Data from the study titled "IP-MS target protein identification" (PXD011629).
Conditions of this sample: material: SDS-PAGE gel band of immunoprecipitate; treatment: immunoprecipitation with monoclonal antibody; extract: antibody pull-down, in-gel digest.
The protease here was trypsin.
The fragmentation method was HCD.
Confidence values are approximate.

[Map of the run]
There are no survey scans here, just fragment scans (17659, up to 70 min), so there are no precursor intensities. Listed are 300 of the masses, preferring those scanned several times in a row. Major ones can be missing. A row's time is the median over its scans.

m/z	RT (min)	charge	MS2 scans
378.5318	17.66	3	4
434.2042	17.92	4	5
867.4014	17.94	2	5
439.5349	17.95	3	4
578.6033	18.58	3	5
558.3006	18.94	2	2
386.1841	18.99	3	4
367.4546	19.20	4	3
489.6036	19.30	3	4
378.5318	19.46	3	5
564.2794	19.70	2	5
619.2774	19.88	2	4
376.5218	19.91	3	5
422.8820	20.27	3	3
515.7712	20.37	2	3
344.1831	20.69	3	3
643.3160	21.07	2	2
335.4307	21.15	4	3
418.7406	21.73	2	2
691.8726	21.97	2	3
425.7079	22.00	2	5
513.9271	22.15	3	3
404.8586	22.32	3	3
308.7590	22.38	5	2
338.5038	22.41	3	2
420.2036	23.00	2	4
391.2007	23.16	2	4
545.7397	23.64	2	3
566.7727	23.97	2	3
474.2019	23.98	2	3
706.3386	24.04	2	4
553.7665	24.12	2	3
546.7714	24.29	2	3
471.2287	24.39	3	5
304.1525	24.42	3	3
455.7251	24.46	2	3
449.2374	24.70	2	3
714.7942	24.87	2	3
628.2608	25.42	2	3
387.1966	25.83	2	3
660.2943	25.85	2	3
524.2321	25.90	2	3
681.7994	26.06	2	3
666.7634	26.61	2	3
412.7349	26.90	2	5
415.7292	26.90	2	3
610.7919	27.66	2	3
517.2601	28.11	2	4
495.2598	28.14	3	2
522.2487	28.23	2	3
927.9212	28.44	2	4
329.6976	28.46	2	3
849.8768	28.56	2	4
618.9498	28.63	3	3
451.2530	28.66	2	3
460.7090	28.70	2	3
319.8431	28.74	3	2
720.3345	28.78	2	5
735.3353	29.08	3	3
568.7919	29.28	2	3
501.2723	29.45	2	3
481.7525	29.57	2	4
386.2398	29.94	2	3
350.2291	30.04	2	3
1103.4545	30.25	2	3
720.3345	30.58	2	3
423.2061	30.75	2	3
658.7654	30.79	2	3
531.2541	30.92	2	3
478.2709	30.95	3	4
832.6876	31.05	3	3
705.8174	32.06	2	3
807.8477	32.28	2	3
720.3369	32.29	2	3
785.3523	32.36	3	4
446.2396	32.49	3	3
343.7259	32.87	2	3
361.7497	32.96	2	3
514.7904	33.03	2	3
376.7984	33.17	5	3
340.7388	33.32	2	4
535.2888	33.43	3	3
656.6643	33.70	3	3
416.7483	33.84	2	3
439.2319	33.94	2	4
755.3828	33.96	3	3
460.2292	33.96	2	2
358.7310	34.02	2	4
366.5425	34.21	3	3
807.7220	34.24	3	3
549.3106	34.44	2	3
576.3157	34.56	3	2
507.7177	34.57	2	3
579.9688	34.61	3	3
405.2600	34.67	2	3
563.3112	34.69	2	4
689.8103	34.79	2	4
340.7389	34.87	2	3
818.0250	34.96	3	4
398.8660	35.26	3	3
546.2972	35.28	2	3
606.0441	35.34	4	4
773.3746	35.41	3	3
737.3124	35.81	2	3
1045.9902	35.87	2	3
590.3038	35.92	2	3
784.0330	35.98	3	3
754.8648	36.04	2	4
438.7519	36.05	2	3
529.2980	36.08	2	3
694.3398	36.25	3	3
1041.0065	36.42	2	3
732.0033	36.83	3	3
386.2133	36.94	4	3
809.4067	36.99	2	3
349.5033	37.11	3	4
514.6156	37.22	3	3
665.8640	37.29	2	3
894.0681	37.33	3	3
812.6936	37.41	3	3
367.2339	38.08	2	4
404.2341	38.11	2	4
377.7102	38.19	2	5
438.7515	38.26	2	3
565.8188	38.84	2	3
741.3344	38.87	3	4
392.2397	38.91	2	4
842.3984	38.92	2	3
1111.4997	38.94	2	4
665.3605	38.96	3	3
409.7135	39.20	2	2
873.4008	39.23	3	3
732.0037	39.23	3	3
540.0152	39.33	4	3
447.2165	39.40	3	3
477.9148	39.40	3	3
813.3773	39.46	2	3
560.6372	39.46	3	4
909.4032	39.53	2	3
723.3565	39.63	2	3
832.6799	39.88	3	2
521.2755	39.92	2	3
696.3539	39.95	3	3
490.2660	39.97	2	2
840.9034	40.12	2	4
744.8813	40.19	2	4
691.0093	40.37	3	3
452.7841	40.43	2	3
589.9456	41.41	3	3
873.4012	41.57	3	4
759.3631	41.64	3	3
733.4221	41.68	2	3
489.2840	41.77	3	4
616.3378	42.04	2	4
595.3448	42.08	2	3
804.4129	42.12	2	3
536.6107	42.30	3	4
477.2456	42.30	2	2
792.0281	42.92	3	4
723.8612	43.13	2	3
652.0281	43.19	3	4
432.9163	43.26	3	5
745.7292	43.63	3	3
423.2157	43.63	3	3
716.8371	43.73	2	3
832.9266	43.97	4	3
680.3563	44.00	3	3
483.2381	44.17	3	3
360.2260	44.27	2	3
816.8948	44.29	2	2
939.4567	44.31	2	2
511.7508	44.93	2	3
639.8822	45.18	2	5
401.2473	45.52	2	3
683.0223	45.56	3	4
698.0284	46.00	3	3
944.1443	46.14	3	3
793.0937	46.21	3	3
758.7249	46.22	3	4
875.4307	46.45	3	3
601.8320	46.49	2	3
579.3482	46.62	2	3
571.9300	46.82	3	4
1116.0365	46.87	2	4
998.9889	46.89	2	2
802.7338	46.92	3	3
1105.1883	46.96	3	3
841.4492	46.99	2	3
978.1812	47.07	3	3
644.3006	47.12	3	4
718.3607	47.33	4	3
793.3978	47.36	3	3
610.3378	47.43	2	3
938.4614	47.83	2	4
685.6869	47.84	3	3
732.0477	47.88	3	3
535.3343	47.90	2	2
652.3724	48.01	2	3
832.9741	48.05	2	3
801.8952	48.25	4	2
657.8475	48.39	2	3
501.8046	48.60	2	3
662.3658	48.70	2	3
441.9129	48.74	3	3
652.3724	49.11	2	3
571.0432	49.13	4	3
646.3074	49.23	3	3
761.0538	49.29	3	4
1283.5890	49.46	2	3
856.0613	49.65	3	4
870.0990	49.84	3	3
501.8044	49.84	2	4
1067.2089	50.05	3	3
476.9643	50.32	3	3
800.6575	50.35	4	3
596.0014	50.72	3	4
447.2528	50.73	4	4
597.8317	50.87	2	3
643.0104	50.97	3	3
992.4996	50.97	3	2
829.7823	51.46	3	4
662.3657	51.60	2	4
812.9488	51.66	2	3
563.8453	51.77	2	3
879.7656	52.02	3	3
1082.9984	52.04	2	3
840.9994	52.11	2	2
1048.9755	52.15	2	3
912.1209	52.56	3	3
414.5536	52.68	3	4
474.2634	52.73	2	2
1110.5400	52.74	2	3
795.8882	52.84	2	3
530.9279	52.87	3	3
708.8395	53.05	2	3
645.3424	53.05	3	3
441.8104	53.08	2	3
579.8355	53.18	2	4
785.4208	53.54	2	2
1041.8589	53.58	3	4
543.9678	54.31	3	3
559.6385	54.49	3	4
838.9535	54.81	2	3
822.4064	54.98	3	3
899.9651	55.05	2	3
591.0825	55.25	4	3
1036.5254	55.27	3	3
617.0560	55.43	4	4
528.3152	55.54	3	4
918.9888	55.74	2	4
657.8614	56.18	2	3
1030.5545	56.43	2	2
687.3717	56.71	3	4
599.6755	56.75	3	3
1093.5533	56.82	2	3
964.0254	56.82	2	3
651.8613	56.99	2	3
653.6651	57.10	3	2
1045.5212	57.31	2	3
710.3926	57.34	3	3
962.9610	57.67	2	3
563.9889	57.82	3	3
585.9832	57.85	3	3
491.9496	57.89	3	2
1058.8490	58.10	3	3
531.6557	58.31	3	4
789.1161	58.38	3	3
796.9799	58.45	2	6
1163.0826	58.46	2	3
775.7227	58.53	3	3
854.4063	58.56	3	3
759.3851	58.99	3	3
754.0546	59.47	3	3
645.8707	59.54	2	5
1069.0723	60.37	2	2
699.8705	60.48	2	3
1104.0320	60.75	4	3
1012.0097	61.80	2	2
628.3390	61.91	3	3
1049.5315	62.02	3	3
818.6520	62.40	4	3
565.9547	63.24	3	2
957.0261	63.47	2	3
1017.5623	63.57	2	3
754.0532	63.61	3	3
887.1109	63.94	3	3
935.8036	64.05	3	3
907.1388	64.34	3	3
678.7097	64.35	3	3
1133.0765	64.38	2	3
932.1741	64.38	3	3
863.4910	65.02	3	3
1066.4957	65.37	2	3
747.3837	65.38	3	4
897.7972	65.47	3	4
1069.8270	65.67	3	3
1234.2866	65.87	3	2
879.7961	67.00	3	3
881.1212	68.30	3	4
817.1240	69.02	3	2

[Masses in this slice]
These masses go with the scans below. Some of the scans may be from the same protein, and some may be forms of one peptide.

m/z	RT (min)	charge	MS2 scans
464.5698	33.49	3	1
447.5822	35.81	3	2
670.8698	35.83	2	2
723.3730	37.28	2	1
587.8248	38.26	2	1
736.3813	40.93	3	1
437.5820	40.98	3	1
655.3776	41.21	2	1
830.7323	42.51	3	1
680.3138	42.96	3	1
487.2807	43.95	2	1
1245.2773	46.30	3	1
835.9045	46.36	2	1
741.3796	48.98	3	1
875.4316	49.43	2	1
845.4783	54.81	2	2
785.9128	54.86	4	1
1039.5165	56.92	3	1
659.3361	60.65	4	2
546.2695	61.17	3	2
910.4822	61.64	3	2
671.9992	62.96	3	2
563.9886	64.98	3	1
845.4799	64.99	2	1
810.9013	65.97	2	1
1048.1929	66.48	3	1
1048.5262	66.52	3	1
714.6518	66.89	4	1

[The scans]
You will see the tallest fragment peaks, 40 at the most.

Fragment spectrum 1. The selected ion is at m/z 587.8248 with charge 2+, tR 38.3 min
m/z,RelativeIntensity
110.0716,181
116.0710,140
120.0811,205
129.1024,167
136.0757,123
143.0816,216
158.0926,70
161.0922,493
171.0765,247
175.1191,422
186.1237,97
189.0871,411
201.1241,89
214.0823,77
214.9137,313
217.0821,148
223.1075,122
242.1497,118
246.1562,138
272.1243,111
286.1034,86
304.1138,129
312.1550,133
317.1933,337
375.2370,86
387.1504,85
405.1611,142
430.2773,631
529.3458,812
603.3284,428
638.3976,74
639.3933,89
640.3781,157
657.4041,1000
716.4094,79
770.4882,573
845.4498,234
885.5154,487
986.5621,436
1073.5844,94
Labelled peaks: 175.1191 -> y1 +R, 246.1562 -> y2 +A, 317.1933 -> y3 +A, 430.2773 -> y4 +L, 529.3458 -> y5 +V, 657.4041 -> y6 +Q, 770.4882 -> y7 +L, 885.5154 -> y8 +D, 986.5621 -> y9 +T, 189.0871 -> b2 +TS, 405.1611 -> b4 +TD, 158.0926 -> y1-NH3, 640.3781 -> y6-NH3, 171.0765 -> b2-H2O, 272.1243 -> b3-H2O, 387.1504 -> b4-H2O, 161.0922 -> a2, 143.0816 -> internal AA, 217.0821 -> internal TD, 242.1497 -> internal LQ, 286.1034 -> internal STD-H2O, 304.1138 -> internal STD
Assignment: TSTDLQVLAAR
Probability correct: 0.99
Protein: 5'-3' exonuclease PLD4 (PLD4, Q96BZ4, Homo sapiens)

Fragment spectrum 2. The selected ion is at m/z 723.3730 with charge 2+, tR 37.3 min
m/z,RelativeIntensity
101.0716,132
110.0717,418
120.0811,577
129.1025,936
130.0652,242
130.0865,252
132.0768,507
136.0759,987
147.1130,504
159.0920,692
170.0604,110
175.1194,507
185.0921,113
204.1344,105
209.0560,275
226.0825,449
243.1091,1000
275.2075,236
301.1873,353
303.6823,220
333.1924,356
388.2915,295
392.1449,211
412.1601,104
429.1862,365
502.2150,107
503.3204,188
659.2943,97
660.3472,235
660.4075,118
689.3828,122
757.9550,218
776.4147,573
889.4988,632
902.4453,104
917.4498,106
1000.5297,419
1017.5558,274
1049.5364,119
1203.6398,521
Labelled peaks: 147.1130 -> y1 +K, 275.2075 -> y2 +K, 388.2915 -> y3 +L, 503.3204 -> y4 +D, 689.3828 -> y6 +AD, 776.4147 -> y7 +S, 889.4988 -> y8 +L, 1017.5558 -> y9 +Q, 1203.6398 -> y10 +W, 243.1091 -> b2 +NQ, 429.1862 -> b3 +W, 129.1025 -> y1-H2O, 130.0865 -> y1-NH3, 1000.5297 -> y9-NH3, 226.0825 -> b2-NH3, 412.1601 -> b3-NH3, 101.0716 -> imm Q, 159.0920 -> imm W
Assignment: NQWQLSADDLKK
Probability correct: 0.99
Protein: 2',3'-cyclic-nucleotide 3'-phosphodiesterase (CNP, P09543, Homo sapiens)

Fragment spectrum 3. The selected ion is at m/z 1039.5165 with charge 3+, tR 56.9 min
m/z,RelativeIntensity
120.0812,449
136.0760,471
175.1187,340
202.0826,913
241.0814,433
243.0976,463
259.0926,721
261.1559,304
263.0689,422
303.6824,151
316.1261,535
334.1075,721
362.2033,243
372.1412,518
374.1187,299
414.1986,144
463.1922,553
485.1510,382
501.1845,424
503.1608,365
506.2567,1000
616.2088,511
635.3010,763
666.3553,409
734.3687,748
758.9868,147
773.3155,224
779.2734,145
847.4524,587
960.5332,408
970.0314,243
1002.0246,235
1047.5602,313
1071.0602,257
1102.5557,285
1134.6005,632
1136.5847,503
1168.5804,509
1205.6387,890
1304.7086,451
Labelled peaks: 261.1559 -> y3 +GGK, 362.2033 -> y4 +T, 506.2567 -> y6 +GS, 635.3010 -> y7 +E, 734.3687 -> y8 +V, 847.4524 -> y9 +L, 960.5332 -> y10 +L, 1047.5602 -> y11 +S, 1134.6005 -> y12 +S, 1205.6387 -> y13 +A, 1304.7086 -> y14 +V, 202.0826 -> b2 +NS, 316.1261 -> b3 +N, 463.1922 -> b4 +F, 414.1986 -> internal LQGD, 120.0812 -> imm F
Assignment: NSNFPSNM[Oxidation]HLLQGDLQVASSLLVEGSTGGK
Probability correct: 0.90
Protein: RNA-binding protein 15 (RBM15, Q96T37, Homo sapiens)

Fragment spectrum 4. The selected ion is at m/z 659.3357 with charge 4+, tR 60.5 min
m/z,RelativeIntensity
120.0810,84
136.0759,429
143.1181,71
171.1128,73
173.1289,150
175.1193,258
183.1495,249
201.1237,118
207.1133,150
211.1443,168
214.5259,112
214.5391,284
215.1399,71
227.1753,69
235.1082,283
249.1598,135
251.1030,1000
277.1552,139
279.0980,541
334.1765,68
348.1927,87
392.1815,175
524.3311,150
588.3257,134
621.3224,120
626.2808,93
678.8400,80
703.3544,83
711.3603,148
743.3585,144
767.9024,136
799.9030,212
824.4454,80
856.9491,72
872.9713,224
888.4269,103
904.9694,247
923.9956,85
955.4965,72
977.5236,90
Labelled peaks: 175.1193 -> y1 +R, 524.3311 -> y4 +LVH, 621.3224 -> y10++, 678.8400 -> y11++ +D, 743.3585 -> y12++ +E, 799.9030 -> y13++ +L, 904.9694 -> y15++ +PL, 955.4965 -> y16++ +T, 279.0980 -> b2 +DY, 392.1815 -> b3 +I, 626.2808 -> b5 +YA, 711.3603 -> y12-CH4SO++, 767.9024 -> y13-CH4SO++, 872.9713 -> y15-CH4SO++, 251.1030 -> a2, 143.1181 -> internal AV-CO, 171.1128 -> internal AV, 173.1289 -> internal VT-CO, 183.1495 -> internal PL-CO, 201.1237 -> internal VT, 207.1133 -> internal YA-CO, 211.1443 -> internal PL, 227.1753 -> internal LL, 235.1082 -> internal YA, 249.1598 -> internal YI-CO, 277.1552 -> internal YI, 334.1765 -> internal YAV, 348.1927 -> internal IYA, 136.0759 -> imm Y
Assignment: DYIYAVTPLLEDALM[Oxidation]DRDLVHR
Probability correct: 0.99
Protein: Splicing factor 3B subunit 1 (SF3B1, O75533, Homo sapiens)

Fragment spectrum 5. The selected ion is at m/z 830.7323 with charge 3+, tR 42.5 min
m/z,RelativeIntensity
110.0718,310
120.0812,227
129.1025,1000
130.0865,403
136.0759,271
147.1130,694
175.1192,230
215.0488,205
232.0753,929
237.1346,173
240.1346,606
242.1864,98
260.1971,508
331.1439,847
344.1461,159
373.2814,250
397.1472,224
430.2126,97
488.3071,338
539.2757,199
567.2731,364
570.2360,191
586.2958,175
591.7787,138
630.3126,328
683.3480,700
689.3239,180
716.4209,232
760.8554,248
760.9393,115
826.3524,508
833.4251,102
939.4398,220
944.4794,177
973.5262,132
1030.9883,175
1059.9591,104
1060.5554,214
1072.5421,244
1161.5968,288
Labelled peaks: 147.1130 -> y1 +K, 260.1971 -> y2 +L, 373.2814 -> y3 +I, 488.3071 -> y4 +D, 716.4209 -> y6 +LD, 973.5262 -> y8 +EQ, 1060.5554 -> y9 +S, 1161.5968 -> y10 +T, 1030.9883 -> y18++, 232.0753 -> b2 +AC[Carbamidomethyl], 331.1439 -> b3 +V, 430.2126 -> b4 +V, 567.2731 -> b5 +H, 826.3524 -> b8 +GSD, 939.4398 -> b9 +L, 591.7787 -> b11++ +KD, 129.1025 -> y1-H2O, 130.0865 -> y1-NH3, 242.1864 -> y2-H2O, 539.2757 -> a5, 237.1346 -> internal VH, 344.1461 -> internal LDD, 397.1472 -> internal HGSD, 110.0718 -> imm H
Assignment: AC[Carbamidomethyl]VVHGSDLKDM[Oxidation]TSEQLDDILK
Probability correct: 0.99
Protein: Sodium/potassium-transporting ATPase subunit alpha-1 (ATP1A1, P05023, Homo sapiens)

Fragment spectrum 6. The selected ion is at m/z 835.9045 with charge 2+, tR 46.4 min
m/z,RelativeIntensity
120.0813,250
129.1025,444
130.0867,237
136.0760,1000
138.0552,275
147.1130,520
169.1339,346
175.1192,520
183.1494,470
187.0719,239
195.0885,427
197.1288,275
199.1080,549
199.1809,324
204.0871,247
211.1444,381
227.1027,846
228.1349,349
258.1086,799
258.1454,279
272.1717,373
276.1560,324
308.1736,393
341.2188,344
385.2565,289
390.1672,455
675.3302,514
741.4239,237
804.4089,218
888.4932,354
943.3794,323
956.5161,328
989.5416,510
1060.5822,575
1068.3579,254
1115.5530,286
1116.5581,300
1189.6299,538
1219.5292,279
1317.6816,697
Labelled peaks: 147.1130 -> y1 +K, 276.1560 -> y2 +E, 211.1444 -> b2 +LP, 129.1025 -> y1-H2O, 130.0867 -> y1-NH3, 258.1454 -> y2-H2O, 183.1494 -> a2, 136.0760 -> imm Y
Assignment: LPVM[Oxidation]M[Oxidation]DEALSYLEK
Probability correct: 0.60
Protein: Dolichyl-phosphate beta-glucosyltransferase (ALG5, Q9Y673, Homo sapiens), if the peptide is right

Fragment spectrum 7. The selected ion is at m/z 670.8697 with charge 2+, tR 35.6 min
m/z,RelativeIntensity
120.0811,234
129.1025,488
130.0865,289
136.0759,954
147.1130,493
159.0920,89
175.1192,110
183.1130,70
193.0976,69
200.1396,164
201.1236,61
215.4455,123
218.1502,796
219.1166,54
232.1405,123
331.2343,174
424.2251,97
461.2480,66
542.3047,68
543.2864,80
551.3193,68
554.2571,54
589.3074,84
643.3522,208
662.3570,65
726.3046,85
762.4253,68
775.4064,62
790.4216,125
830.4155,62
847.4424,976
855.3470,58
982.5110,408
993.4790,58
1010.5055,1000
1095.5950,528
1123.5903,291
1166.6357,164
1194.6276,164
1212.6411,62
Labelled peaks: 147.1130 -> y1 +K, 218.1502 -> y2 +A, 331.2343 -> y3 +I, 551.3193 -> y5 +GY, 542.3047 -> b5, 643.3522 -> b6 +T, 790.4216 -> b7 +F, 847.4424 -> b8 +G, 424.2251 -> b8++, 1010.5055 -> b9 +Y, 1123.5903 -> b10 +I, 1194.6276 -> b11 +A, 129.1025 -> y1-H2O, 130.0865 -> y1-NH3, 200.1396 -> y2-H2O, 201.1236 -> y2-NH3, 830.4155 -> b8-NH3, 993.4790 -> b9-NH3, 589.3074 -> b11-NH3++, 762.4253 -> a7, 982.5110 -> a9, 1095.5950 -> a10, 1166.6357 -> a11, 662.3570 -> precursor-NH3++, 120.0811 -> imm F, 136.0759 -> imm Y
Assignment: RATVNTFGYIAK
Probability correct: 0.99
Protein: Splicing factor 3B subunit 1 (SF3B1, O75533, Homo sapiens)

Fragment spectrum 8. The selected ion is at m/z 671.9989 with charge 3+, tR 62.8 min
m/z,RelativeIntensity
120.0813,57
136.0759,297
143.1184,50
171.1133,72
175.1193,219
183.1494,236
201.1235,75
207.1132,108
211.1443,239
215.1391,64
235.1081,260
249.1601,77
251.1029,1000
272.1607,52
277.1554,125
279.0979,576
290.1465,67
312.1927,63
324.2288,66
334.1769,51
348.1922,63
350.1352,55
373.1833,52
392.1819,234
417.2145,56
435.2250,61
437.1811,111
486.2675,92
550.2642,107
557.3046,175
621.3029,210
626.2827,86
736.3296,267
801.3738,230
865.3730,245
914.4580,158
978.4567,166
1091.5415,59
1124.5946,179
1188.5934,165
Against scan 4, this peptide measures about 620.34 Da lighter. The peaks in common include scan 4's b2, b3, b5 and y1.
Labelled peaks: 175.1193 -> y1 +R, 290.1465 -> y2 +D, 437.1811 -> y3 +M[Oxidation], 550.2642 -> y4 +L, 621.3029 -> y5 +A, 736.3296 -> y6 +D, 865.3730 -> y7 +E, 978.4567 -> y8 +L, 1091.5415 -> y9 +L, 1188.5934 -> y10 +P, 279.0979 -> b2 +DY, 392.1819 -> b3 +I, 626.2827 -> b5 +YA, 373.1833 -> y3-CH4SO, 486.2675 -> y4-CH4SO, 557.3046 -> y5-CH4SO, 801.3738 -> y7-CH4SO, 914.4580 -> y8-CH4SO, 1124.5946 -> y10-CH4SO, 251.1029 -> a2, 143.1184 -> internal AV-CO, 171.1133 -> internal AV, 183.1494 -> internal PL-CO, 201.1235 -> internal VT, 207.1132 -> internal YA-CO, 211.1443 -> internal PL, 235.1081 -> internal YA, 249.1601 -> internal YI-CO, 272.1607 -> internal AVT, 277.1554 -> internal YI, 312.1927 -> internal TPL, 324.2288 -> internal PLL, 334.1769 -> internal YAV, 348.1922 -> internal IYA, 435.2250 -> internal YAVT, 136.0759 -> imm Y
Assignment: DYIYAVTPLLEDALM[Oxidation]DR
Probability correct: 0.99
Protein: Splicing factor 3B subunit 1 (SF3B1, O75533, Homo sapiens)

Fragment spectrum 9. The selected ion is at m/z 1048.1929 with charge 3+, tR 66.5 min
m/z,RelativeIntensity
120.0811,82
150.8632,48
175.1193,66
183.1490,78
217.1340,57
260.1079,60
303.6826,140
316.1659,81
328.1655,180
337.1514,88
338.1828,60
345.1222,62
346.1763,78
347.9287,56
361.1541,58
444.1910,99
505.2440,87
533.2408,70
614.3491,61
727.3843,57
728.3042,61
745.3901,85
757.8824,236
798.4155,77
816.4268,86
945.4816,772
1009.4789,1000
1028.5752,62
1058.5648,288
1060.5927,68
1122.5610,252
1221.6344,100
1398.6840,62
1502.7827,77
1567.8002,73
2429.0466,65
Labelled peaks: 175.1193 -> y1 +R, 338.1828 -> y2 +Y, 728.3042 -> y5 +M[Oxidation]NE, 1009.4789 -> y8 +PAL, 505.2440 -> y8++, 1122.5610 -> y9 +L, 1221.6344 -> y10 +V, 260.1079 -> b2 +VC[Carbamidomethyl], 361.1541 -> b3 +T, 745.3901 -> b7, 816.4268 -> b8 +A, 1028.5752 -> b10 +IV, 945.4816 -> y8-CH4SO, 1058.5648 -> y9-CH4SO, 444.1910 -> b4-H2O, 727.3843 -> b7-H2O, 798.4155 -> b8-H2O, 328.1655 -> internal PFT-H2O, 345.1222 -> internal C[Carbamidomethyl]SP, 346.1763 -> internal PFT, 120.0811 -> imm F
Assignment: VC[Carbamidomethyl]TTVAIAIVAETC[Carbamidomethyl]SPFTVLPALM[Oxidation]NEYR
Probability correct: 0.90
Protein: Splicing factor 3B subunit 1 (SF3B1, O75533, Homo sapiens)

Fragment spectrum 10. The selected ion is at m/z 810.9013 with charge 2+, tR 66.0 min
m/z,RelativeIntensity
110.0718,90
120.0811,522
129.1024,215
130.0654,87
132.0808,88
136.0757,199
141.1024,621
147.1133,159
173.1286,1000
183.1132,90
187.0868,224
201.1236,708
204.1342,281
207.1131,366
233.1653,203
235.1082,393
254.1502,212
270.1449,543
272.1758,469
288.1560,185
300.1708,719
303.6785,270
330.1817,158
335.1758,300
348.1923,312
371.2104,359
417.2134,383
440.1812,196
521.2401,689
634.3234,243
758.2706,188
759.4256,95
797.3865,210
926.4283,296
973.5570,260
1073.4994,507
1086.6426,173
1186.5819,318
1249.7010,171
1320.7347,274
Labelled peaks: 147.1133 -> y1 +K, 204.1342 -> y2 +G, 335.1758 -> y3 +M, 521.2401 -> y5 +GE, 634.3234 -> y6 +I, 797.3865 -> y7 +Y, 926.4283 -> y8 +E, 1073.4994 -> y9 +F, 1186.5819 -> y10 +L, 201.1236 -> b2 +SL, 288.1560 -> b3 +S, 129.1024 -> y1-H2O, 183.1132 -> b2-H2O, 270.1449 -> b3-H2O, 417.2134 -> b4-H2O, 173.1286 -> a2, 207.1131 -> internal SF-CO, 235.1082 -> internal SF, 330.1817 -> internal LSF-H2O, 348.1923 -> internal LSF, 440.1812 -> internal FEY, 120.0811 -> imm F, 136.0757 -> imm Y
Assignment: SLSFLFEYIGEMGK
Probability correct: 0.99
Protein: Splicing factor 3B subunit 1 (SF3B1, O75533, Homo sapiens)

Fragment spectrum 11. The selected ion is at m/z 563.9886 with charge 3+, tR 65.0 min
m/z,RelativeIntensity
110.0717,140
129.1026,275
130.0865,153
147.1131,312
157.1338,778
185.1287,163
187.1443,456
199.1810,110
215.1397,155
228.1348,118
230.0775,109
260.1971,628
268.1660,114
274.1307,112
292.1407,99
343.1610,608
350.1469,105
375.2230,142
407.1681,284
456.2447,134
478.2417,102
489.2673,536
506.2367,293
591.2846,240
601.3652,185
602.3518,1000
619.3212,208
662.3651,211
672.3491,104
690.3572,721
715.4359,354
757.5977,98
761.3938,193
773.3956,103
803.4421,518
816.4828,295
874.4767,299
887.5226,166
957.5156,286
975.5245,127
Labelled peaks: 147.1131 -> y1 +K, 260.1971 -> y2 +L, 375.2230 -> y3 +N[Deamidated], 489.2673 -> y4 +N, 602.3518 -> y5 +L, 715.4359 -> y6 +L, 816.4828 -> y7 +T, 887.5226 -> y8 +A, 185.1287 -> b2 +AI, 591.2846 -> b6, 690.3572 -> b7 +V, 803.4421 -> b8 +L, 874.4767 -> b9 +A, 975.5245 -> b10 +T, 129.1026 -> y1-H2O, 130.0865 -> y1-NH3, 672.3491 -> b7-H2O, 957.5156 -> b10-H2O, 157.1338 -> a2, 662.3651 -> a7, 187.1443 -> internal TL-CO, 215.1397 -> internal TL, 228.1348 -> internal LN, 230.0775 -> internal NN[Deamidated], 268.1660 -> internal IGP, 292.1407 -> internal GPH, 343.1610 -> internal LNN[Deamidated], 350.1469 -> internal PHD, 407.1681 -> internal GPHD, 456.2447 -> internal LLNN[Deamidated], 110.0717 -> imm H
Assignment: AIGPHDVLATLLNN[Deamidated]LK
Probability correct: 0.98
Protein: Splicing factor 3B subunit 1 (SF3B1, O75533, Homo sapiens)

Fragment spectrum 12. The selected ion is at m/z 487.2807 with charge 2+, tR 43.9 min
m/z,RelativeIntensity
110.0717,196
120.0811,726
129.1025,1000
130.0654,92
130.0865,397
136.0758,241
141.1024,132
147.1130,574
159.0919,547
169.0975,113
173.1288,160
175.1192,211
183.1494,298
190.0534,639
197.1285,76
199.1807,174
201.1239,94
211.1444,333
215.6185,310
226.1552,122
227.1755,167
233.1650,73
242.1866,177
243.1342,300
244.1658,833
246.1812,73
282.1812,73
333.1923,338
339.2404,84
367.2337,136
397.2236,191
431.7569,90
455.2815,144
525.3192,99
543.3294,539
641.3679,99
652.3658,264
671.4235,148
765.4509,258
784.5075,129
Labelled peaks: 147.1130 -> y1 +K, 333.1923 -> y2 +W, 543.3294 -> y4 +PL, 671.4235 -> y5 +K, 784.5075 -> y6 +L, 190.0534 -> b1 +[Acetyl]-M[Oxidation], 641.3679 -> b5, 129.1025 -> y1-H2O, 130.0865 -> y1-NH3, 525.3192 -> y4-H2O, 367.2337 -> b3-CH4SO, 455.2815 -> precursor-CH4SO++, 339.2404 -> internal LKP, 397.2236 -> internal PLW, 159.0919 -> imm W
Assignment: [Acetyl]-M[Oxidation]LKPLWK
Probability correct: 0.99
Protein: 5'-3' exonuclease PLD4 (PLD4, Q96BZ4, Homo sapiens)

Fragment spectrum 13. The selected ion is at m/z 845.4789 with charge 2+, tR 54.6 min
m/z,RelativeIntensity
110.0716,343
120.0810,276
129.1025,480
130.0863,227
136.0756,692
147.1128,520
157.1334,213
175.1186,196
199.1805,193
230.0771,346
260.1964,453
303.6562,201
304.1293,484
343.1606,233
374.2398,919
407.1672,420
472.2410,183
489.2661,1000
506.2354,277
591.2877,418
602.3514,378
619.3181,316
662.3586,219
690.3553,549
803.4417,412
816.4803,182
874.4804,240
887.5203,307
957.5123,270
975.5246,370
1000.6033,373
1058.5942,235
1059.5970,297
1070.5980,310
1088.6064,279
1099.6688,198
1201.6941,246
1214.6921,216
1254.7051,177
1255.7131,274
Same neutral mass as scan 11, in a different charge state, but 10 min earlier. A modification may sit on another residue here, which would move the fragments between the two sites. Shared peaks include that scan's b9, b10, y1, y2, y4, y5, y7 and y8.
Labelled peaks: 147.1128 -> y1 +K, 260.1964 -> y2 +L, 374.2398 -> y3 +N, 489.2661 -> y4 +N[Deamidated], 602.3514 -> y5 +L, 816.4803 -> y7 +TL, 887.5203 -> y8 +A, 1000.6033 -> y9 +L, 1099.6688 -> y10 +V, 1214.6921 -> y11 +D, 591.2877 -> b6, 690.3553 -> b7 +V, 803.4417 -> b8 +L, 874.4804 -> b9 +A, 975.5246 -> b10 +T, 1088.6064 -> b11 +L, 1201.6941 -> b12 +L, 129.1025 -> y1-H2O, 130.0863 -> y1-NH3, 472.2410 -> y4-NH3, 957.5123 -> b10-H2O, 1070.5980 -> b11-H2O, 157.1334 -> a2, 662.3586 -> a7, 230.0771 -> internal N[Deamidated]N, 343.1606 -> internal LN[Deamidated]N, 407.1672 -> internal GPHD, 110.0716 -> imm H
Assignment: AIGPHDVLATLLN[Deamidated]NLK
Probability correct: 0.70
Could also be: AIGPHDVLATLLNN[Deamidated]LK, 0.25
Protein: Splicing factor 3B subunit 1 (SF3B1, O75533, Homo sapiens)

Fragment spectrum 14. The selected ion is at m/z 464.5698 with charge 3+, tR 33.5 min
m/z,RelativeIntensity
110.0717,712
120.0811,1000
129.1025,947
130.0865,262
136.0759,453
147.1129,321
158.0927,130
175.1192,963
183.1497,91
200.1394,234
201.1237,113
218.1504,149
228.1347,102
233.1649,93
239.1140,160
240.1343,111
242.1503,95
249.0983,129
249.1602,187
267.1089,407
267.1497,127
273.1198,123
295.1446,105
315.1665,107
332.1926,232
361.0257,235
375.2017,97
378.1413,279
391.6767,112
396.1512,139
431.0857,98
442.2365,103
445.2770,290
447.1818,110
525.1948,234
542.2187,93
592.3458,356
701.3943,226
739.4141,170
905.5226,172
Labelled peaks: 147.1129 -> y1 +K, 218.1504 -> y2 +A, 332.1926 -> y3 +N, 445.2770 -> y4 +L, 592.3458 -> y5 +F, 739.4141 -> y6 +F, 267.1089 -> b2 +HE, 396.1512 -> b3 +E, 525.1948 -> b4 +E, 129.1025 -> y1-H2O, 130.0865 -> y1-NH3, 200.1394 -> y2-H2O, 201.1237 -> y2-NH3, 315.1665 -> y3-NH3, 249.0983 -> b2-H2O, 378.1413 -> b3-H2O, 391.6767 -> b6-H2O++, 239.1140 -> a2, 228.1347 -> internal LN, 267.1497 -> internal FF-CO, 295.1446 -> internal FF, 375.2017 -> internal FLN, 110.0717 -> imm H, 120.0811 -> imm F
Assignment: HEEEKFFLNAK
Probability correct: 0.99
Protein: Dolichyl-phosphate beta-glucosyltransferase (ALG5, Q9Y673, Homo sapiens)

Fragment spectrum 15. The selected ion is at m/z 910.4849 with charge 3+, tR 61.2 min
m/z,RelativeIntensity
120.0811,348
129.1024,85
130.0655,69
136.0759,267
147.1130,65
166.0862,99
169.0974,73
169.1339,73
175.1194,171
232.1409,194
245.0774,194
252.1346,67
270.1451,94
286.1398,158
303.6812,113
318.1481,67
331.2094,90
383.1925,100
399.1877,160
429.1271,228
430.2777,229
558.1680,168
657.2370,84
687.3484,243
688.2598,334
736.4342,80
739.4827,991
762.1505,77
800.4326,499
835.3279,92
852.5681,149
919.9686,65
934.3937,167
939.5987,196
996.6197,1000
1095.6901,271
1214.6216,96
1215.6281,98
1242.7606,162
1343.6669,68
Labelled peaks: 175.1194 -> y1 +R, 232.1409 -> y2 +G, 331.2094 -> y3 +V, 430.2777 -> y4 +V, 739.4827 -> y7 +PVI, 852.5681 -> y8 +L, 939.5987 -> y9 +S, 996.6197 -> y10 +G, 1095.6901 -> y11 +V, 1242.7606 -> y12 +F, 318.1481 -> b3 +VM[Oxidation]A, 687.3484 -> b7, 800.4326 -> b8 +I, 736.4342 -> b8-CH4SO, 169.0974 -> internal PA, 252.1346 -> internal PAT-H2O, 270.1451 -> internal PAT, 399.1877 -> internal PATE, 688.2598 -> internal PATEC[Carbamidomethyl]E, 120.0811 -> imm F
Assignment: VM[Oxidation]AQALGIPATEC[Carbamidomethyl]EFVGSLPVIVVGR
Probability correct: 0.99
Protein: Lysophospholipid acyltransferase LPCAT4 (LPCAT4, Q643R3, Homo sapiens)

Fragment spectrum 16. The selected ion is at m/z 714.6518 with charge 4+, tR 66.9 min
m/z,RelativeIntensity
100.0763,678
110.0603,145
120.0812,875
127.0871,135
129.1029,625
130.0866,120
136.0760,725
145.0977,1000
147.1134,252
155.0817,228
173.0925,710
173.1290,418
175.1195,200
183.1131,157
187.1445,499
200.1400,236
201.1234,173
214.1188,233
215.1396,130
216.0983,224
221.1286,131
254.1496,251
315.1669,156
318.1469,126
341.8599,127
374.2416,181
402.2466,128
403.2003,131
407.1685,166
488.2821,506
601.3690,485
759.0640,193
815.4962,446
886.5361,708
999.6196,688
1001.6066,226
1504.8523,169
Labelled peaks: 147.1134 -> y1 +K, 374.2416 -> y3 +NL, 488.2821 -> y4 +N, 601.3690 -> y5 +L, 815.4962 -> y7 +TL, 886.5361 -> y8 +A, 999.6196 -> y9 +L, 1504.8523 -> y14, 173.0925 -> b2 +AT, 129.1029 -> y1-H2O, 130.0866 -> y1-NH3, 155.0817 -> b2-H2O, 254.1496 -> b3-H2O, 145.0977 -> a2, 173.1290 -> internal TV-CO, 183.1131 -> internal TV-H2O, 187.1445 -> internal TL-CO, 200.1400 -> internal AK, 201.1234 -> internal TV, 214.1188 -> internal VN, 215.1396 -> internal TL, 216.0983 -> internal NT, 315.1669 -> internal TVN, 407.1685 -> internal GPHD, 120.0812 -> imm F, 136.0760 -> imm Y
Assignment: ATVNTFGYIAKAIGPHDVLATLLNNLK as its M+1 isotope
Probability correct: 0.90
Protein: Splicing factor 3B subunit 1 (SF3B1, O75533, Homo sapiens)

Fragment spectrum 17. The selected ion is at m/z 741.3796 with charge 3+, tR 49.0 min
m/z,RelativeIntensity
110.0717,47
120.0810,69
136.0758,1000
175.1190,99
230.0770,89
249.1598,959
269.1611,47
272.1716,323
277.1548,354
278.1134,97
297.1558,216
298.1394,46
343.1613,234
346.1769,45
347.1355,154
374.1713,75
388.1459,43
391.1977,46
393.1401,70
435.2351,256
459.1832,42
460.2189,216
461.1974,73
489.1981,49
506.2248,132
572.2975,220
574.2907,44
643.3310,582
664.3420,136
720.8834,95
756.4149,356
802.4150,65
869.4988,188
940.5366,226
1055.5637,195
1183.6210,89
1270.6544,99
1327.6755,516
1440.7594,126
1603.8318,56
Labelled peaks: 175.1190 -> y1 +R, 272.1716 -> y2 +P, 435.2351 -> y3 +Y, 572.2975 -> y4 +H, 643.3310 -> y5 +A, 756.4149 -> y6 +I, 869.4988 -> y7 +L, 940.5366 -> y8 +A, 1055.5637 -> y9 +D, 1183.6210 -> y10 +Q, 1270.6544 -> y11 +S, 1327.6755 -> y12 +G, 664.3420 -> y12++, 1440.7594 -> y13 +I, 720.8834 -> y13++, 1603.8318 -> y14 +Y, 802.4150 -> y14++, 277.1548 -> b2 +IY, 391.1977 -> b3 +N, 506.2248 -> b4 +S[Formyl], 374.1713 -> b3-NH3, 489.1981 -> b4-NH3, 249.1598 -> a2, 230.0770 -> internal NS[Formyl], 278.1134 -> internal YN, 343.1613 -> internal NS[Formyl]I, 388.1459 -> internal GSQD, 393.1401 -> internal YNS[Formyl], 110.0717 -> imm H, 136.0758 -> imm Y
Assignment: IYNS[Formyl]IYIGSQDALIAHYPR
Probability correct: 0.90
Protein: Splicing factor 3B subunit 1 (SF3B1, O75533, Homo sapiens)

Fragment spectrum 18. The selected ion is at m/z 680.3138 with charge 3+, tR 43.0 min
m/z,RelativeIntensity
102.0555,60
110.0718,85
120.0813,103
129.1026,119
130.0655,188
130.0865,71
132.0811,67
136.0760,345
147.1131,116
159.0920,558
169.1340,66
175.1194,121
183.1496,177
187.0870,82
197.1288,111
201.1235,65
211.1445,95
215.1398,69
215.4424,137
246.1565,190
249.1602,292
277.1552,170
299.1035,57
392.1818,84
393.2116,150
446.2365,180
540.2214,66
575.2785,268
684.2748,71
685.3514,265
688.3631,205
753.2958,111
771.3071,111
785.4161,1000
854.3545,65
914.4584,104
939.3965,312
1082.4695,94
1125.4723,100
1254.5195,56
Labelled peaks: 175.1194 -> y1 +R, 246.1565 -> y2 +A, 446.2365 -> y4 +AE, 575.2785 -> y5 +E, 688.3631 -> y6 +L, 785.4161 -> y7 +P, 393.2116 -> y7++, 914.4584 -> y8 +E, 540.2214 -> b4, 684.2748 -> b6 +GS, 771.3071 -> b7 +S, 939.3965 -> b9 +PA, 1125.4723 -> b10 +W, 1254.5195 -> b11 +E, 753.2958 -> b7-H2O, 183.1496 -> internal PL-CO, 211.1445 -> internal PL, 102.0555 -> imm E, 110.0718 -> imm H, 159.0920 -> imm W
Assignment: SWEHGSSPAWEPLEAEAR
Probability correct: 0.99
Protein: 5'-3' exonuclease PLD4 (PLD4, Q96BZ4, Homo sapiens)

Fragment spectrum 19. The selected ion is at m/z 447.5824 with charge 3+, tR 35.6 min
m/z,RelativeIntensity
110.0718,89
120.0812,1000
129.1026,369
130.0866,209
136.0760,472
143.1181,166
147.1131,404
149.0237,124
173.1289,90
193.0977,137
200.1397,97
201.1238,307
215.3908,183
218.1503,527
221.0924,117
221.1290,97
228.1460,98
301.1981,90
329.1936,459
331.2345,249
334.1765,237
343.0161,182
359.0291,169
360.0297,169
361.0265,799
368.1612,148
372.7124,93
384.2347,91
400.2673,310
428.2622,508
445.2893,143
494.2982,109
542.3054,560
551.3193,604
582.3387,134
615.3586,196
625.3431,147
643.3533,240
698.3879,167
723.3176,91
Same neutral mass as scan 7, in a different charge state and at about the same time. The peaks in common include that scan's b5, b6, y1, y2, y3 and y5.
Labelled peaks: 147.1131 -> y1 +K, 218.1503 -> y2 +A, 331.2345 -> y3 +I, 494.2982 -> y4 +Y, 551.3193 -> y5 +G, 698.3879 -> y6 +F, 228.1460 -> b2 +RA, 329.1936 -> b3 +T, 428.2622 -> b4 +V, 542.3054 -> b5 +N, 643.3533 -> b6 +T, 129.1026 -> y1-H2O, 130.0866 -> y1-NH3, 200.1397 -> y2-H2O, 201.1238 -> y2-NH3, 625.3431 -> b6-H2O, 301.1981 -> a3, 400.2673 -> a4, 615.3586 -> a6, 193.0977 -> internal GY-CO, 221.0924 -> internal GY, 334.1765 -> internal GYI, 368.1612 -> internal FGY, 120.0812 -> imm F, 136.0760 -> imm Y
Assignment: RATVNTFGYIAK
Probability correct: 0.99
Protein: Splicing factor 3B subunit 1 (SF3B1, O75533, Homo sapiens)

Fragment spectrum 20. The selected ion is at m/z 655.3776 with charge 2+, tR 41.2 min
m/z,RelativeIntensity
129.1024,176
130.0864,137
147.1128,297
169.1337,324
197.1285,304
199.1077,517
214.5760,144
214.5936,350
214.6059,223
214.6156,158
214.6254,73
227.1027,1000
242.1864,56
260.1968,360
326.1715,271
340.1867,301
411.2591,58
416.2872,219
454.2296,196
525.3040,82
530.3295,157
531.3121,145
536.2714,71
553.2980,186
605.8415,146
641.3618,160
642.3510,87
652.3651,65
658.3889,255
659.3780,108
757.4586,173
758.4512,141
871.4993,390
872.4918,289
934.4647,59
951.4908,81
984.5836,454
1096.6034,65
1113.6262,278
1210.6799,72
Labelled peaks: 147.1128 -> y1 +K, 260.1968 -> y2 +L, 416.2872 -> y4 +GV, 530.3295 -> y5 +N, 658.3889 -> y6 +Q, 757.4586 -> y7 +V, 871.4993 -> y8 +N, 984.5836 -> y9 +L, 1113.6262 -> y10 +E, 1210.6799 -> y11 +P, 605.8415 -> y11++, 197.1285 -> b2 +VP, 326.1715 -> b3 +E, 553.2980 -> b5 +LN, 652.3651 -> b6 +V, 951.4908 -> b9 +QNG, 129.1024 -> y1-H2O, 130.0864 -> y1-NH3, 242.1864 -> y2-H2O, 641.3618 -> y6-NH3, 1096.6034 -> y10-NH3, 536.2714 -> b5-NH3, 934.4647 -> b9-NH3, 169.1337 -> a2, 525.3040 -> a5, 199.1077 -> internal PE-CO, 227.1027 -> internal PE, 340.1867 -> internal PEL, 454.2296 -> internal PELN
Assignment: VPELNVQNGVLK
Probability correct: 0.99
Protein: Splicing factor 3B subunit 1 (SF3B1, O75533, Homo sapiens)

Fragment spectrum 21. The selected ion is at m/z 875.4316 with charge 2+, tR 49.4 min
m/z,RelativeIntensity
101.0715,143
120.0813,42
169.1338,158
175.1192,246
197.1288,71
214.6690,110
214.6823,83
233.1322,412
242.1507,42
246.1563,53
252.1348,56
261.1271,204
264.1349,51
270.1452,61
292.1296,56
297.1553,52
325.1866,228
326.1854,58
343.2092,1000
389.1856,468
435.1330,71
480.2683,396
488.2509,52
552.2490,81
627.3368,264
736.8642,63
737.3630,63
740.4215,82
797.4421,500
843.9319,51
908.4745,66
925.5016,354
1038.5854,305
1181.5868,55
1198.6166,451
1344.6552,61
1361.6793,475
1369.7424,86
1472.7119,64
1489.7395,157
Labelled peaks: 175.1192 -> y1 +R, 246.1563 -> y2 +A, 343.2092 -> y3 +P, 480.2683 -> y4 +H, 627.3368 -> y5 +F, 740.4215 -> y6 +L, 797.4421 -> y7 +G, 925.5016 -> y8 +Q, 1038.5854 -> y9 +L, 1198.6166 -> y10 +C[Carbamidomethyl], 1361.6793 -> y11 +Y, 1489.7395 -> y12 +Q, 261.1271 -> b2 +M[Oxidation]L, 389.1856 -> b3 +Q, 552.2490 -> b4 +Y, 326.1854 -> y3-NH3, 908.4745 -> y8-NH3, 1181.5868 -> y10-NH3, 1344.6552 -> y11-NH3, 1472.7119 -> y12-NH3, 736.8642 -> y12-NH3++, 197.1288 -> b2-CH4SO, 325.1866 -> b3-CH4SO, 488.2509 -> b4-CH4SO, 233.1322 -> a2, 242.1507 -> internal LQ, 264.1349 -> internal QY-CO, 292.1296 -> internal QY, 101.0715 -> imm Q, 120.0813 -> imm F, 737.3630 -> y12-NH3++ iso1
Assignment: M[Oxidation]LQYC[Carbamidomethyl]LQGLFHPAR
Probability correct: 0.99
Protein: Splicing factor 3B subunit 1 (SF3B1, O75533, Homo sapiens)

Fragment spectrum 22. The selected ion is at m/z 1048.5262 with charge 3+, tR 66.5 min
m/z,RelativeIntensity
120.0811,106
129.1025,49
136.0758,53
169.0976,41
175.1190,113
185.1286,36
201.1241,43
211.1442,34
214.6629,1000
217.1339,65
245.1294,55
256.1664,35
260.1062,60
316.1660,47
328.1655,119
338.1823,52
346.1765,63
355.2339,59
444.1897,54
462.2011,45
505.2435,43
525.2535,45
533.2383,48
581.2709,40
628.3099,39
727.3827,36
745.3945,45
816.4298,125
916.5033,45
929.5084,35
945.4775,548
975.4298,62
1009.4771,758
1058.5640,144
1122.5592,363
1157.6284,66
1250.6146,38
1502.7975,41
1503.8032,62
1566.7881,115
Labelled peaks: 175.1190 -> y1 +R, 338.1823 -> y2 +Y, 581.2709 -> y4 +NE, 1009.4771 -> y8, 505.2435 -> y8++, 1122.5592 -> y9 +L, 1566.7881 -> y13, 260.1062 -> b2 +VC[Carbamidomethyl], 462.2011 -> b4 +TT, 745.3945 -> b7 +VAI, 816.4298 -> b8 +A, 929.5084 -> b9 +I, 945.4775 -> y8-CH4SO, 1058.5640 -> y9-CH4SO, 1157.6284 -> y10-CH4SO, 1502.7975 -> y13-CH4SO, 444.1897 -> b4-H2O, 727.3827 -> b7-H2O, 169.0976 -> internal PA, 185.1286 -> internal AI, 201.1241 -> internal TV, 211.1442 -> internal LP, 217.1339 -> internal PF-CO, 245.1294 -> internal PF, 256.1664 -> internal AIA, 328.1655 -> internal PFT-H2O, 346.1765 -> internal PFT, 355.2339 -> internal VAIA, 120.0811 -> imm F, 136.0758 -> imm Y, 1503.8032 -> y13-CH4SO iso1
Assignment: VC[Carbamidomethyl]TTVAIAIVAETC[Carbamidomethyl]SPFTVLPALM[Oxidation]NEYR as its M+1 isotope
Probability correct: 0.90
Protein: Splicing factor 3B subunit 1 (SF3B1, O75533, Homo sapiens)

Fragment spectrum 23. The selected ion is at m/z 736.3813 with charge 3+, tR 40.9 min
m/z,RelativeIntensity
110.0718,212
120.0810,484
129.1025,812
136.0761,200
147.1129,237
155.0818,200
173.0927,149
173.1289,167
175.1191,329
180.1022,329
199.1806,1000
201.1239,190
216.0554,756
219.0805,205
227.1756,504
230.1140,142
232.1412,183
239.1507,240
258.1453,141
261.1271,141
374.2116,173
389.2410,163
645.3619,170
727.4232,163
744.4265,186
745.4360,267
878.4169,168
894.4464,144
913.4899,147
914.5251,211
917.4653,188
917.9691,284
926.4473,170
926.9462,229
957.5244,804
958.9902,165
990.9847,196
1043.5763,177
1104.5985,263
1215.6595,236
Labelled peaks: 147.1129 -> y1 +K, 389.2410 -> y3 +LE, 957.5244 -> y8, 1104.5985 -> y9 +F, 917.4653 -> y17++, 990.9847 -> y18++ +M[Oxidation], 227.1756 -> b2 +IL, 374.2116 -> b3 +M[Oxidation], 129.1025 -> y1-H2O, 258.1453 -> y2-H2O, 1215.6595 -> y10-NH3, 958.9902 -> y18-CH4SO++, 199.1806 -> a2, 155.0818 -> internal AT-H2O, 173.0927 -> internal AT, 219.0805 -> internal M[Oxidation]A, 230.1140 -> internal GAT, 261.1271 -> internal LM[Oxidation], 120.0810 -> imm F, 917.9691 -> y17++ iso1
Assignment: ILM[Oxidation]ADADGATKFPDVEKLEK
Probability correct: 0.90
Protein: Dolichyl-phosphate beta-glucosyltransferase (ALG5, Q9Y673, Homo sapiens)

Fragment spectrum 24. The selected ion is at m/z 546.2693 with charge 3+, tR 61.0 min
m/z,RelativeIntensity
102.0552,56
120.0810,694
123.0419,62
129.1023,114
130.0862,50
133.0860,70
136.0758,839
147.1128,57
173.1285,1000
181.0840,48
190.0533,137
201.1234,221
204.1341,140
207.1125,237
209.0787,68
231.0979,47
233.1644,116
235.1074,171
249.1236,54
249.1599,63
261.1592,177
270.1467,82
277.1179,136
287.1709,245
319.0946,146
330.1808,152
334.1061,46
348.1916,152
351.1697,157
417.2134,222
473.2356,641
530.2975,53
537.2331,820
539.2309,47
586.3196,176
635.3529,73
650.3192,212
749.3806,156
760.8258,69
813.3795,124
Relative to scan 10, the neutral mass is about 16.00 Da heavier. The peaks in common include that scan's b2, y1 and y2. Shifted by that mass: that scan's y3 to 351.1697, y5 to 537.2331, y6 to 650.3192, y7 to 813.3795.
Labelled peaks: 147.1128 -> y1 +K, 204.1341 -> y2 +G, 351.1697 -> y3 +M[Oxidation], 537.2331 -> y5 +GE, 650.3192 -> y6 +I, 813.3795 -> y7 +Y, 201.1234 -> b2 +SL, 129.1023 -> y1-H2O, 130.0862 -> y1-NH3, 287.1709 -> y3-CH4SO, 473.2356 -> y5-CH4SO, 586.3196 -> y6-CH4SO, 749.3806 -> y7-CH4SO, 270.1467 -> b3-H2O, 417.2134 -> b4-H2O, 530.2975 -> b5-H2O, 173.1285 -> a2, 207.1125 -> internal SF-CO, 233.1644 -> internal FL-CO, 235.1074 -> internal SF, 249.1236 -> internal FE-CO, 261.1592 -> internal FL, 277.1179 -> internal FE, 330.1808 -> internal LSF-H2O, 334.1061 -> internal GEM[Oxidation], 348.1916 -> internal LSF, 102.0552 -> imm E, 120.0810 -> imm F, 136.0758 -> imm Y
Assignment: SLSFLFEYIGEM[Oxidation]GK
Probability correct: 0.99
Protein: Splicing factor 3B subunit 1 (SF3B1, O75533, Homo sapiens)

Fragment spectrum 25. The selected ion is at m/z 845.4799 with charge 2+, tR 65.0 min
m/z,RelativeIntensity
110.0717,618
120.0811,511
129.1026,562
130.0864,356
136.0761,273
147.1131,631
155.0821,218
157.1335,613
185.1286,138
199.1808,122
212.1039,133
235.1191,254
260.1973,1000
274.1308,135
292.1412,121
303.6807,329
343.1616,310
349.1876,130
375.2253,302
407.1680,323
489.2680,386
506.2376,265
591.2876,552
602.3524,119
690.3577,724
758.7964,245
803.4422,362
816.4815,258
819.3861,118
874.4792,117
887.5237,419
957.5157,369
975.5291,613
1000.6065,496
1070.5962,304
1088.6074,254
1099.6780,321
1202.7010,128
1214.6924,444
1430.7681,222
The same neutral mass as scan 11, in a different charge state and at about the same time. Recurring here: that scan's b10, y1, y2, y3, y4, y5, y7 and y8.
Labelled peaks: 147.1131 -> y1 +K, 260.1973 -> y2 +L, 375.2253 -> y3 +N[Deamidated], 489.2680 -> y4 +N, 602.3524 -> y5 +L, 816.4815 -> y7 +TL, 887.5237 -> y8 +A, 1000.6065 -> y9 +L, 1099.6780 -> y10 +V, 1214.6924 -> y11 +D, 185.1286 -> b2 +AI, 591.2876 -> b6, 690.3577 -> b7 +V, 803.4422 -> b8 +L, 874.4792 -> b9 +A, 975.5291 -> b10 +T, 1088.6074 -> b11 +L, 1430.7681 -> b14 +LNN[Deamidated], 129.1026 -> y1-H2O, 130.0864 -> y1-NH3, 957.5157 -> b10-H2O, 1070.5962 -> b11-H2O, 157.1335 -> a2, 155.0821 -> internal GP, 235.1191 -> internal PH, 292.1412 -> internal GPH, 343.1616 -> internal LNN[Deamidated], 407.1680 -> internal GPHD, 110.0717 -> imm H
Assignment: AIGPHDVLATLLNN[Deamidated]LK
Probability correct: 0.99
Protein: Splicing factor 3B subunit 1 (SF3B1, O75533, Homo sapiens)

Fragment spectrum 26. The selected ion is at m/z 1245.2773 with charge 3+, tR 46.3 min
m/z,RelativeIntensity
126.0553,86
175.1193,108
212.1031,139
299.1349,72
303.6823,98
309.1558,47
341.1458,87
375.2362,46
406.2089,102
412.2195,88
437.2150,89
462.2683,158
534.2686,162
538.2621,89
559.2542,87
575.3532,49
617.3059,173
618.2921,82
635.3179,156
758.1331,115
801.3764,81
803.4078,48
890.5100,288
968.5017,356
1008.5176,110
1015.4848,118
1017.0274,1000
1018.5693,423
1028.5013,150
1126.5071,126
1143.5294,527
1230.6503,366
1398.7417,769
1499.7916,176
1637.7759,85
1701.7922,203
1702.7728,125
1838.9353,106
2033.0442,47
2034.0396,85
Labelled peaks: 175.1193 -> y1 +R, 375.2362 -> y3 +TV, 462.2683 -> y4 +S, 575.3532 -> y5 +L, 890.5100 -> y8 +PFA, 1018.5693 -> y9 +Q, 1230.6503 -> y11 +PD, 1398.7417 -> y13 +PA, 1499.7916 -> y14 +T, 1838.9353 -> y17 +PNQ, 968.5017 -> y18++ +P, 2033.0442 -> y19 +P, 1017.0274 -> y19++, 801.3764 -> b8, 1028.5013 -> b10 +NL, 1143.5294 -> b11 +D, 1701.7922 -> b16, 1008.5176 -> y19-NH3++, 212.1031 -> b3-H2O, 1126.5071 -> b11-NH3, 1637.7759 -> b16-CH4SO, 299.1349 -> internal PSN, 309.1558 -> internal PPN, 341.1458 -> internal PDQ, 406.2089 -> internal PPPN, 412.2195 -> internal PSNL, 437.2150 -> internal PPNQ, 534.2686 -> internal PPPNQ, 538.2621 -> internal PPNQT, 559.2542 -> internal PSNLM[Oxidation], 635.3179 -> internal PPPNQT, 2034.0396 -> y19 iso1
Assignment: GTAAENKENLDPSNLM[Oxidation]PPPNQTPAPDQPFALSTVR
Probability correct: 0.90
Protein: Holocytochrome c-type synthase (HCCS, P53701, Homo sapiens)

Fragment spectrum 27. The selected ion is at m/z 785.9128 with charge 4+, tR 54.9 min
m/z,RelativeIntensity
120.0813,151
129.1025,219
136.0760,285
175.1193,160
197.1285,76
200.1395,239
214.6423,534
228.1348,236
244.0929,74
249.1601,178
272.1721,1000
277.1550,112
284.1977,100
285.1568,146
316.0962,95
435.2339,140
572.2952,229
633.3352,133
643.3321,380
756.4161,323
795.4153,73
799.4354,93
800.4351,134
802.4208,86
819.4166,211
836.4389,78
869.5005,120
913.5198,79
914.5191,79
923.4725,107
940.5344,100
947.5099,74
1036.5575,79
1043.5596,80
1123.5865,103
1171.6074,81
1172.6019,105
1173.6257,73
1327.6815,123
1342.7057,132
Against scan 17, this peptide measures about 918.51 Da heavier. The peaks in common include scan 17's y3, y4, y5, y6, y7, y8, y12 and y14++.
Labelled peaks: 175.1193 -> y1 +R, 272.1721 -> y2 +P, 435.2339 -> y3 +Y, 572.2952 -> y4 +H, 643.3321 -> y5 +A, 756.4161 -> y6 +I, 869.5005 -> y7 +L, 940.5344 -> y8 +A, 1327.6815 -> y12, 802.4208 -> y14++ +YI, 633.3352 -> b5, 819.4166 -> b6 +W, 947.5099 -> b7 +K, 244.0929 -> internal QD, 249.1601 -> internal IY-CO, 277.1550 -> internal IY, 136.0760 -> imm Y
Assignment: VRDVYWKIYNSIYIGSQDALIAHYPR
Probability correct: 0.99
Protein: Splicing factor 3B subunit 1 (SF3B1, O75533, Homo sapiens)

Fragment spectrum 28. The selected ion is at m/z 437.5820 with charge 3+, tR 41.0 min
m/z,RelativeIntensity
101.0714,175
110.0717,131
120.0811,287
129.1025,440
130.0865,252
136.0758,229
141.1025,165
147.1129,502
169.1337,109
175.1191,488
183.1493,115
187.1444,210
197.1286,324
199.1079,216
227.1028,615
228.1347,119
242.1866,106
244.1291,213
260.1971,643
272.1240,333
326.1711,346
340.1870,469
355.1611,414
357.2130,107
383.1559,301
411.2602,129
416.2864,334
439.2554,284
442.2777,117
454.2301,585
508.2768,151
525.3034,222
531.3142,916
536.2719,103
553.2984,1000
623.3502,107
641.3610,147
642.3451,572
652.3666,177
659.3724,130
Compared with scan 20, this peptide measures about 0.98 Da heavier. Shared peaks include scan 20's b2, b3, b5, b6, y1, y2 and y4. Moved by the same mass: that scan's y5 to 531.3142, y6 to 659.3724.
Labelled peaks: 147.1129 -> y1 +K, 260.1971 -> y2 +L, 416.2864 -> y4 +GV, 531.3142 -> y5 +N[Deamidated], 659.3724 -> y6 +Q, 197.1286 -> b2 +VP, 326.1711 -> b3 +E, 439.2554 -> b4 +L, 553.2984 -> b5 +N, 652.3666 -> b6 +V, 129.1025 -> y1-H2O, 130.0865 -> y1-NH3, 242.1866 -> y2-H2O, 642.3451 -> y6-NH3, 536.2719 -> b5-NH3, 169.1337 -> a2, 411.2602 -> a4, 525.3034 -> a5, 199.1079 -> internal PE-CO, 227.1028 -> internal PE, 228.1347 -> internal LN, 272.1240 -> internal N[Deamidated]GV, 340.1870 -> internal PEL, 454.2301 -> internal PELN, 101.0714 -> imm Q
Assignment: VPELNVQN[Deamidated]GVLK
Probability correct: 0.98
Protein: Splicing factor 3B subunit 1 (SF3B1, O75533, Homo sapiens)

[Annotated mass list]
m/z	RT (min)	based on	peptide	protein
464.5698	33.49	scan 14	HEEEKFFLNAK	ALG5
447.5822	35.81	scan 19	RATVNTFGYIAK	SF3B1
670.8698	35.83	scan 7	RATVNTFGYIAK	SF3B1
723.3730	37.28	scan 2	NQWQLSADDLKK	CNP
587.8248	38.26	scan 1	TSTDLQVLAAR	PLD4
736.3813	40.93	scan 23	ILM[Oxidation]ADADGATKFPDVEKLEK	ALG5
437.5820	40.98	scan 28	VPELNVQN[Deamidated]GVLK	SF3B1
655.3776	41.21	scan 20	VPELNVQNGVLK	SF3B1
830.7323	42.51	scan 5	AC[Carbamidomethyl]VVHGSDLKDM[Oxidation]TSEQLDDILK	ATP1A1
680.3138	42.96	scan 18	SWEHGSSPAWEPLEAEAR	PLD4
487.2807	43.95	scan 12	[Acetyl]-M[Oxidation]LKPLWK	PLD4
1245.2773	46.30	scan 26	GTAAENKENLDPSNLM[Oxidation]PPPNQTPAPDQPFALSTVR	HCCS
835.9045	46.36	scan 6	LPVM[Oxidation]M[Oxidation]DEALSYLEK (uncertain)	ALG5, if the peptide is right
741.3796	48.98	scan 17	IYNS[Formyl]IYIGSQDALIAHYPR	SF3B1
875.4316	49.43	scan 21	M[Oxidation]LQYC[Carbamidomethyl]LQGLFHPAR	SF3B1
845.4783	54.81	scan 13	AIGPHDVLATLLN[Deamidated]NLK (site uncertain)	SF3B1
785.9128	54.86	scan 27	VRDVYWKIYNSIYIGSQDALIAHYPR	SF3B1
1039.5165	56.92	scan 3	NSNFPSNM[Oxidation]HLLQGDLQVASSLLVEGSTGGK	RBM15
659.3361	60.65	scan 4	DYIYAVTPLLEDALM[Oxidation]DRDLVHR	SF3B1
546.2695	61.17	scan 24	SLSFLFEYIGEM[Oxidation]GK	SF3B1
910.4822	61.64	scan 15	VM[Oxidation]AQALGIPATEC[Carbamidomethyl]EFVGSLPVIVVGR	LPCAT4
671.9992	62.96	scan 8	DYIYAVTPLLEDALM[Oxidation]DR	SF3B1
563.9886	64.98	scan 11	AIGPHDVLATLLNN[Deamidated]LK	SF3B1
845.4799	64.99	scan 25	AIGPHDVLATLLNN[Deamidated]LK	SF3B1
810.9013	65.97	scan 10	SLSFLFEYIGEMGK	SF3B1
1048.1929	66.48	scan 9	VC[Carbamidomethyl]TTVAIAIVAETC[Carbamidomethyl]SPFTVLPALM[Oxidation]NEYR	SF3B1
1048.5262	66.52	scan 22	VC[Carbamidomethyl]TTVAIAIVAETC[Carbamidomethyl]SPFTVLPALM[Oxidation]NEYR as its M+1 isotope	SF3B1
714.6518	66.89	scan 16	ATVNTFGYIAKAIGPHDVLATLLNNLK as its M+1 isotope	SF3B1

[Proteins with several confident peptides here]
- Scans 1, 12 and 18: 3 peptides of 5'-3' exonuclease PLD4 (PLD4, Q96BZ4, Homo sapiens). These scans cover residues 1-7, 71-88 and 186-196 of its 506 residues.
- Scans 4, 7, 8, 9, 10, 11, 13, 16, 17, 19, 20, 21, 22, 24, 25, 27 and 28: 11 peptides of Splicing factor 3B subunit 1 (SF3B1, O75533, Homo sapiens). These scans cover residues 1075-1102, 1110-1185, 1246-1259 and 1261-1286 of its 1304 residues.
- Scans 14 and 23: 2 peptides of Dolichyl-phosphate beta-glucosyltransferase (ALG5, Q9Y673, Homo sapiens). These scans cover residues 40-50 and 159-178 of its 324 residues. Scan 6 may belong here too.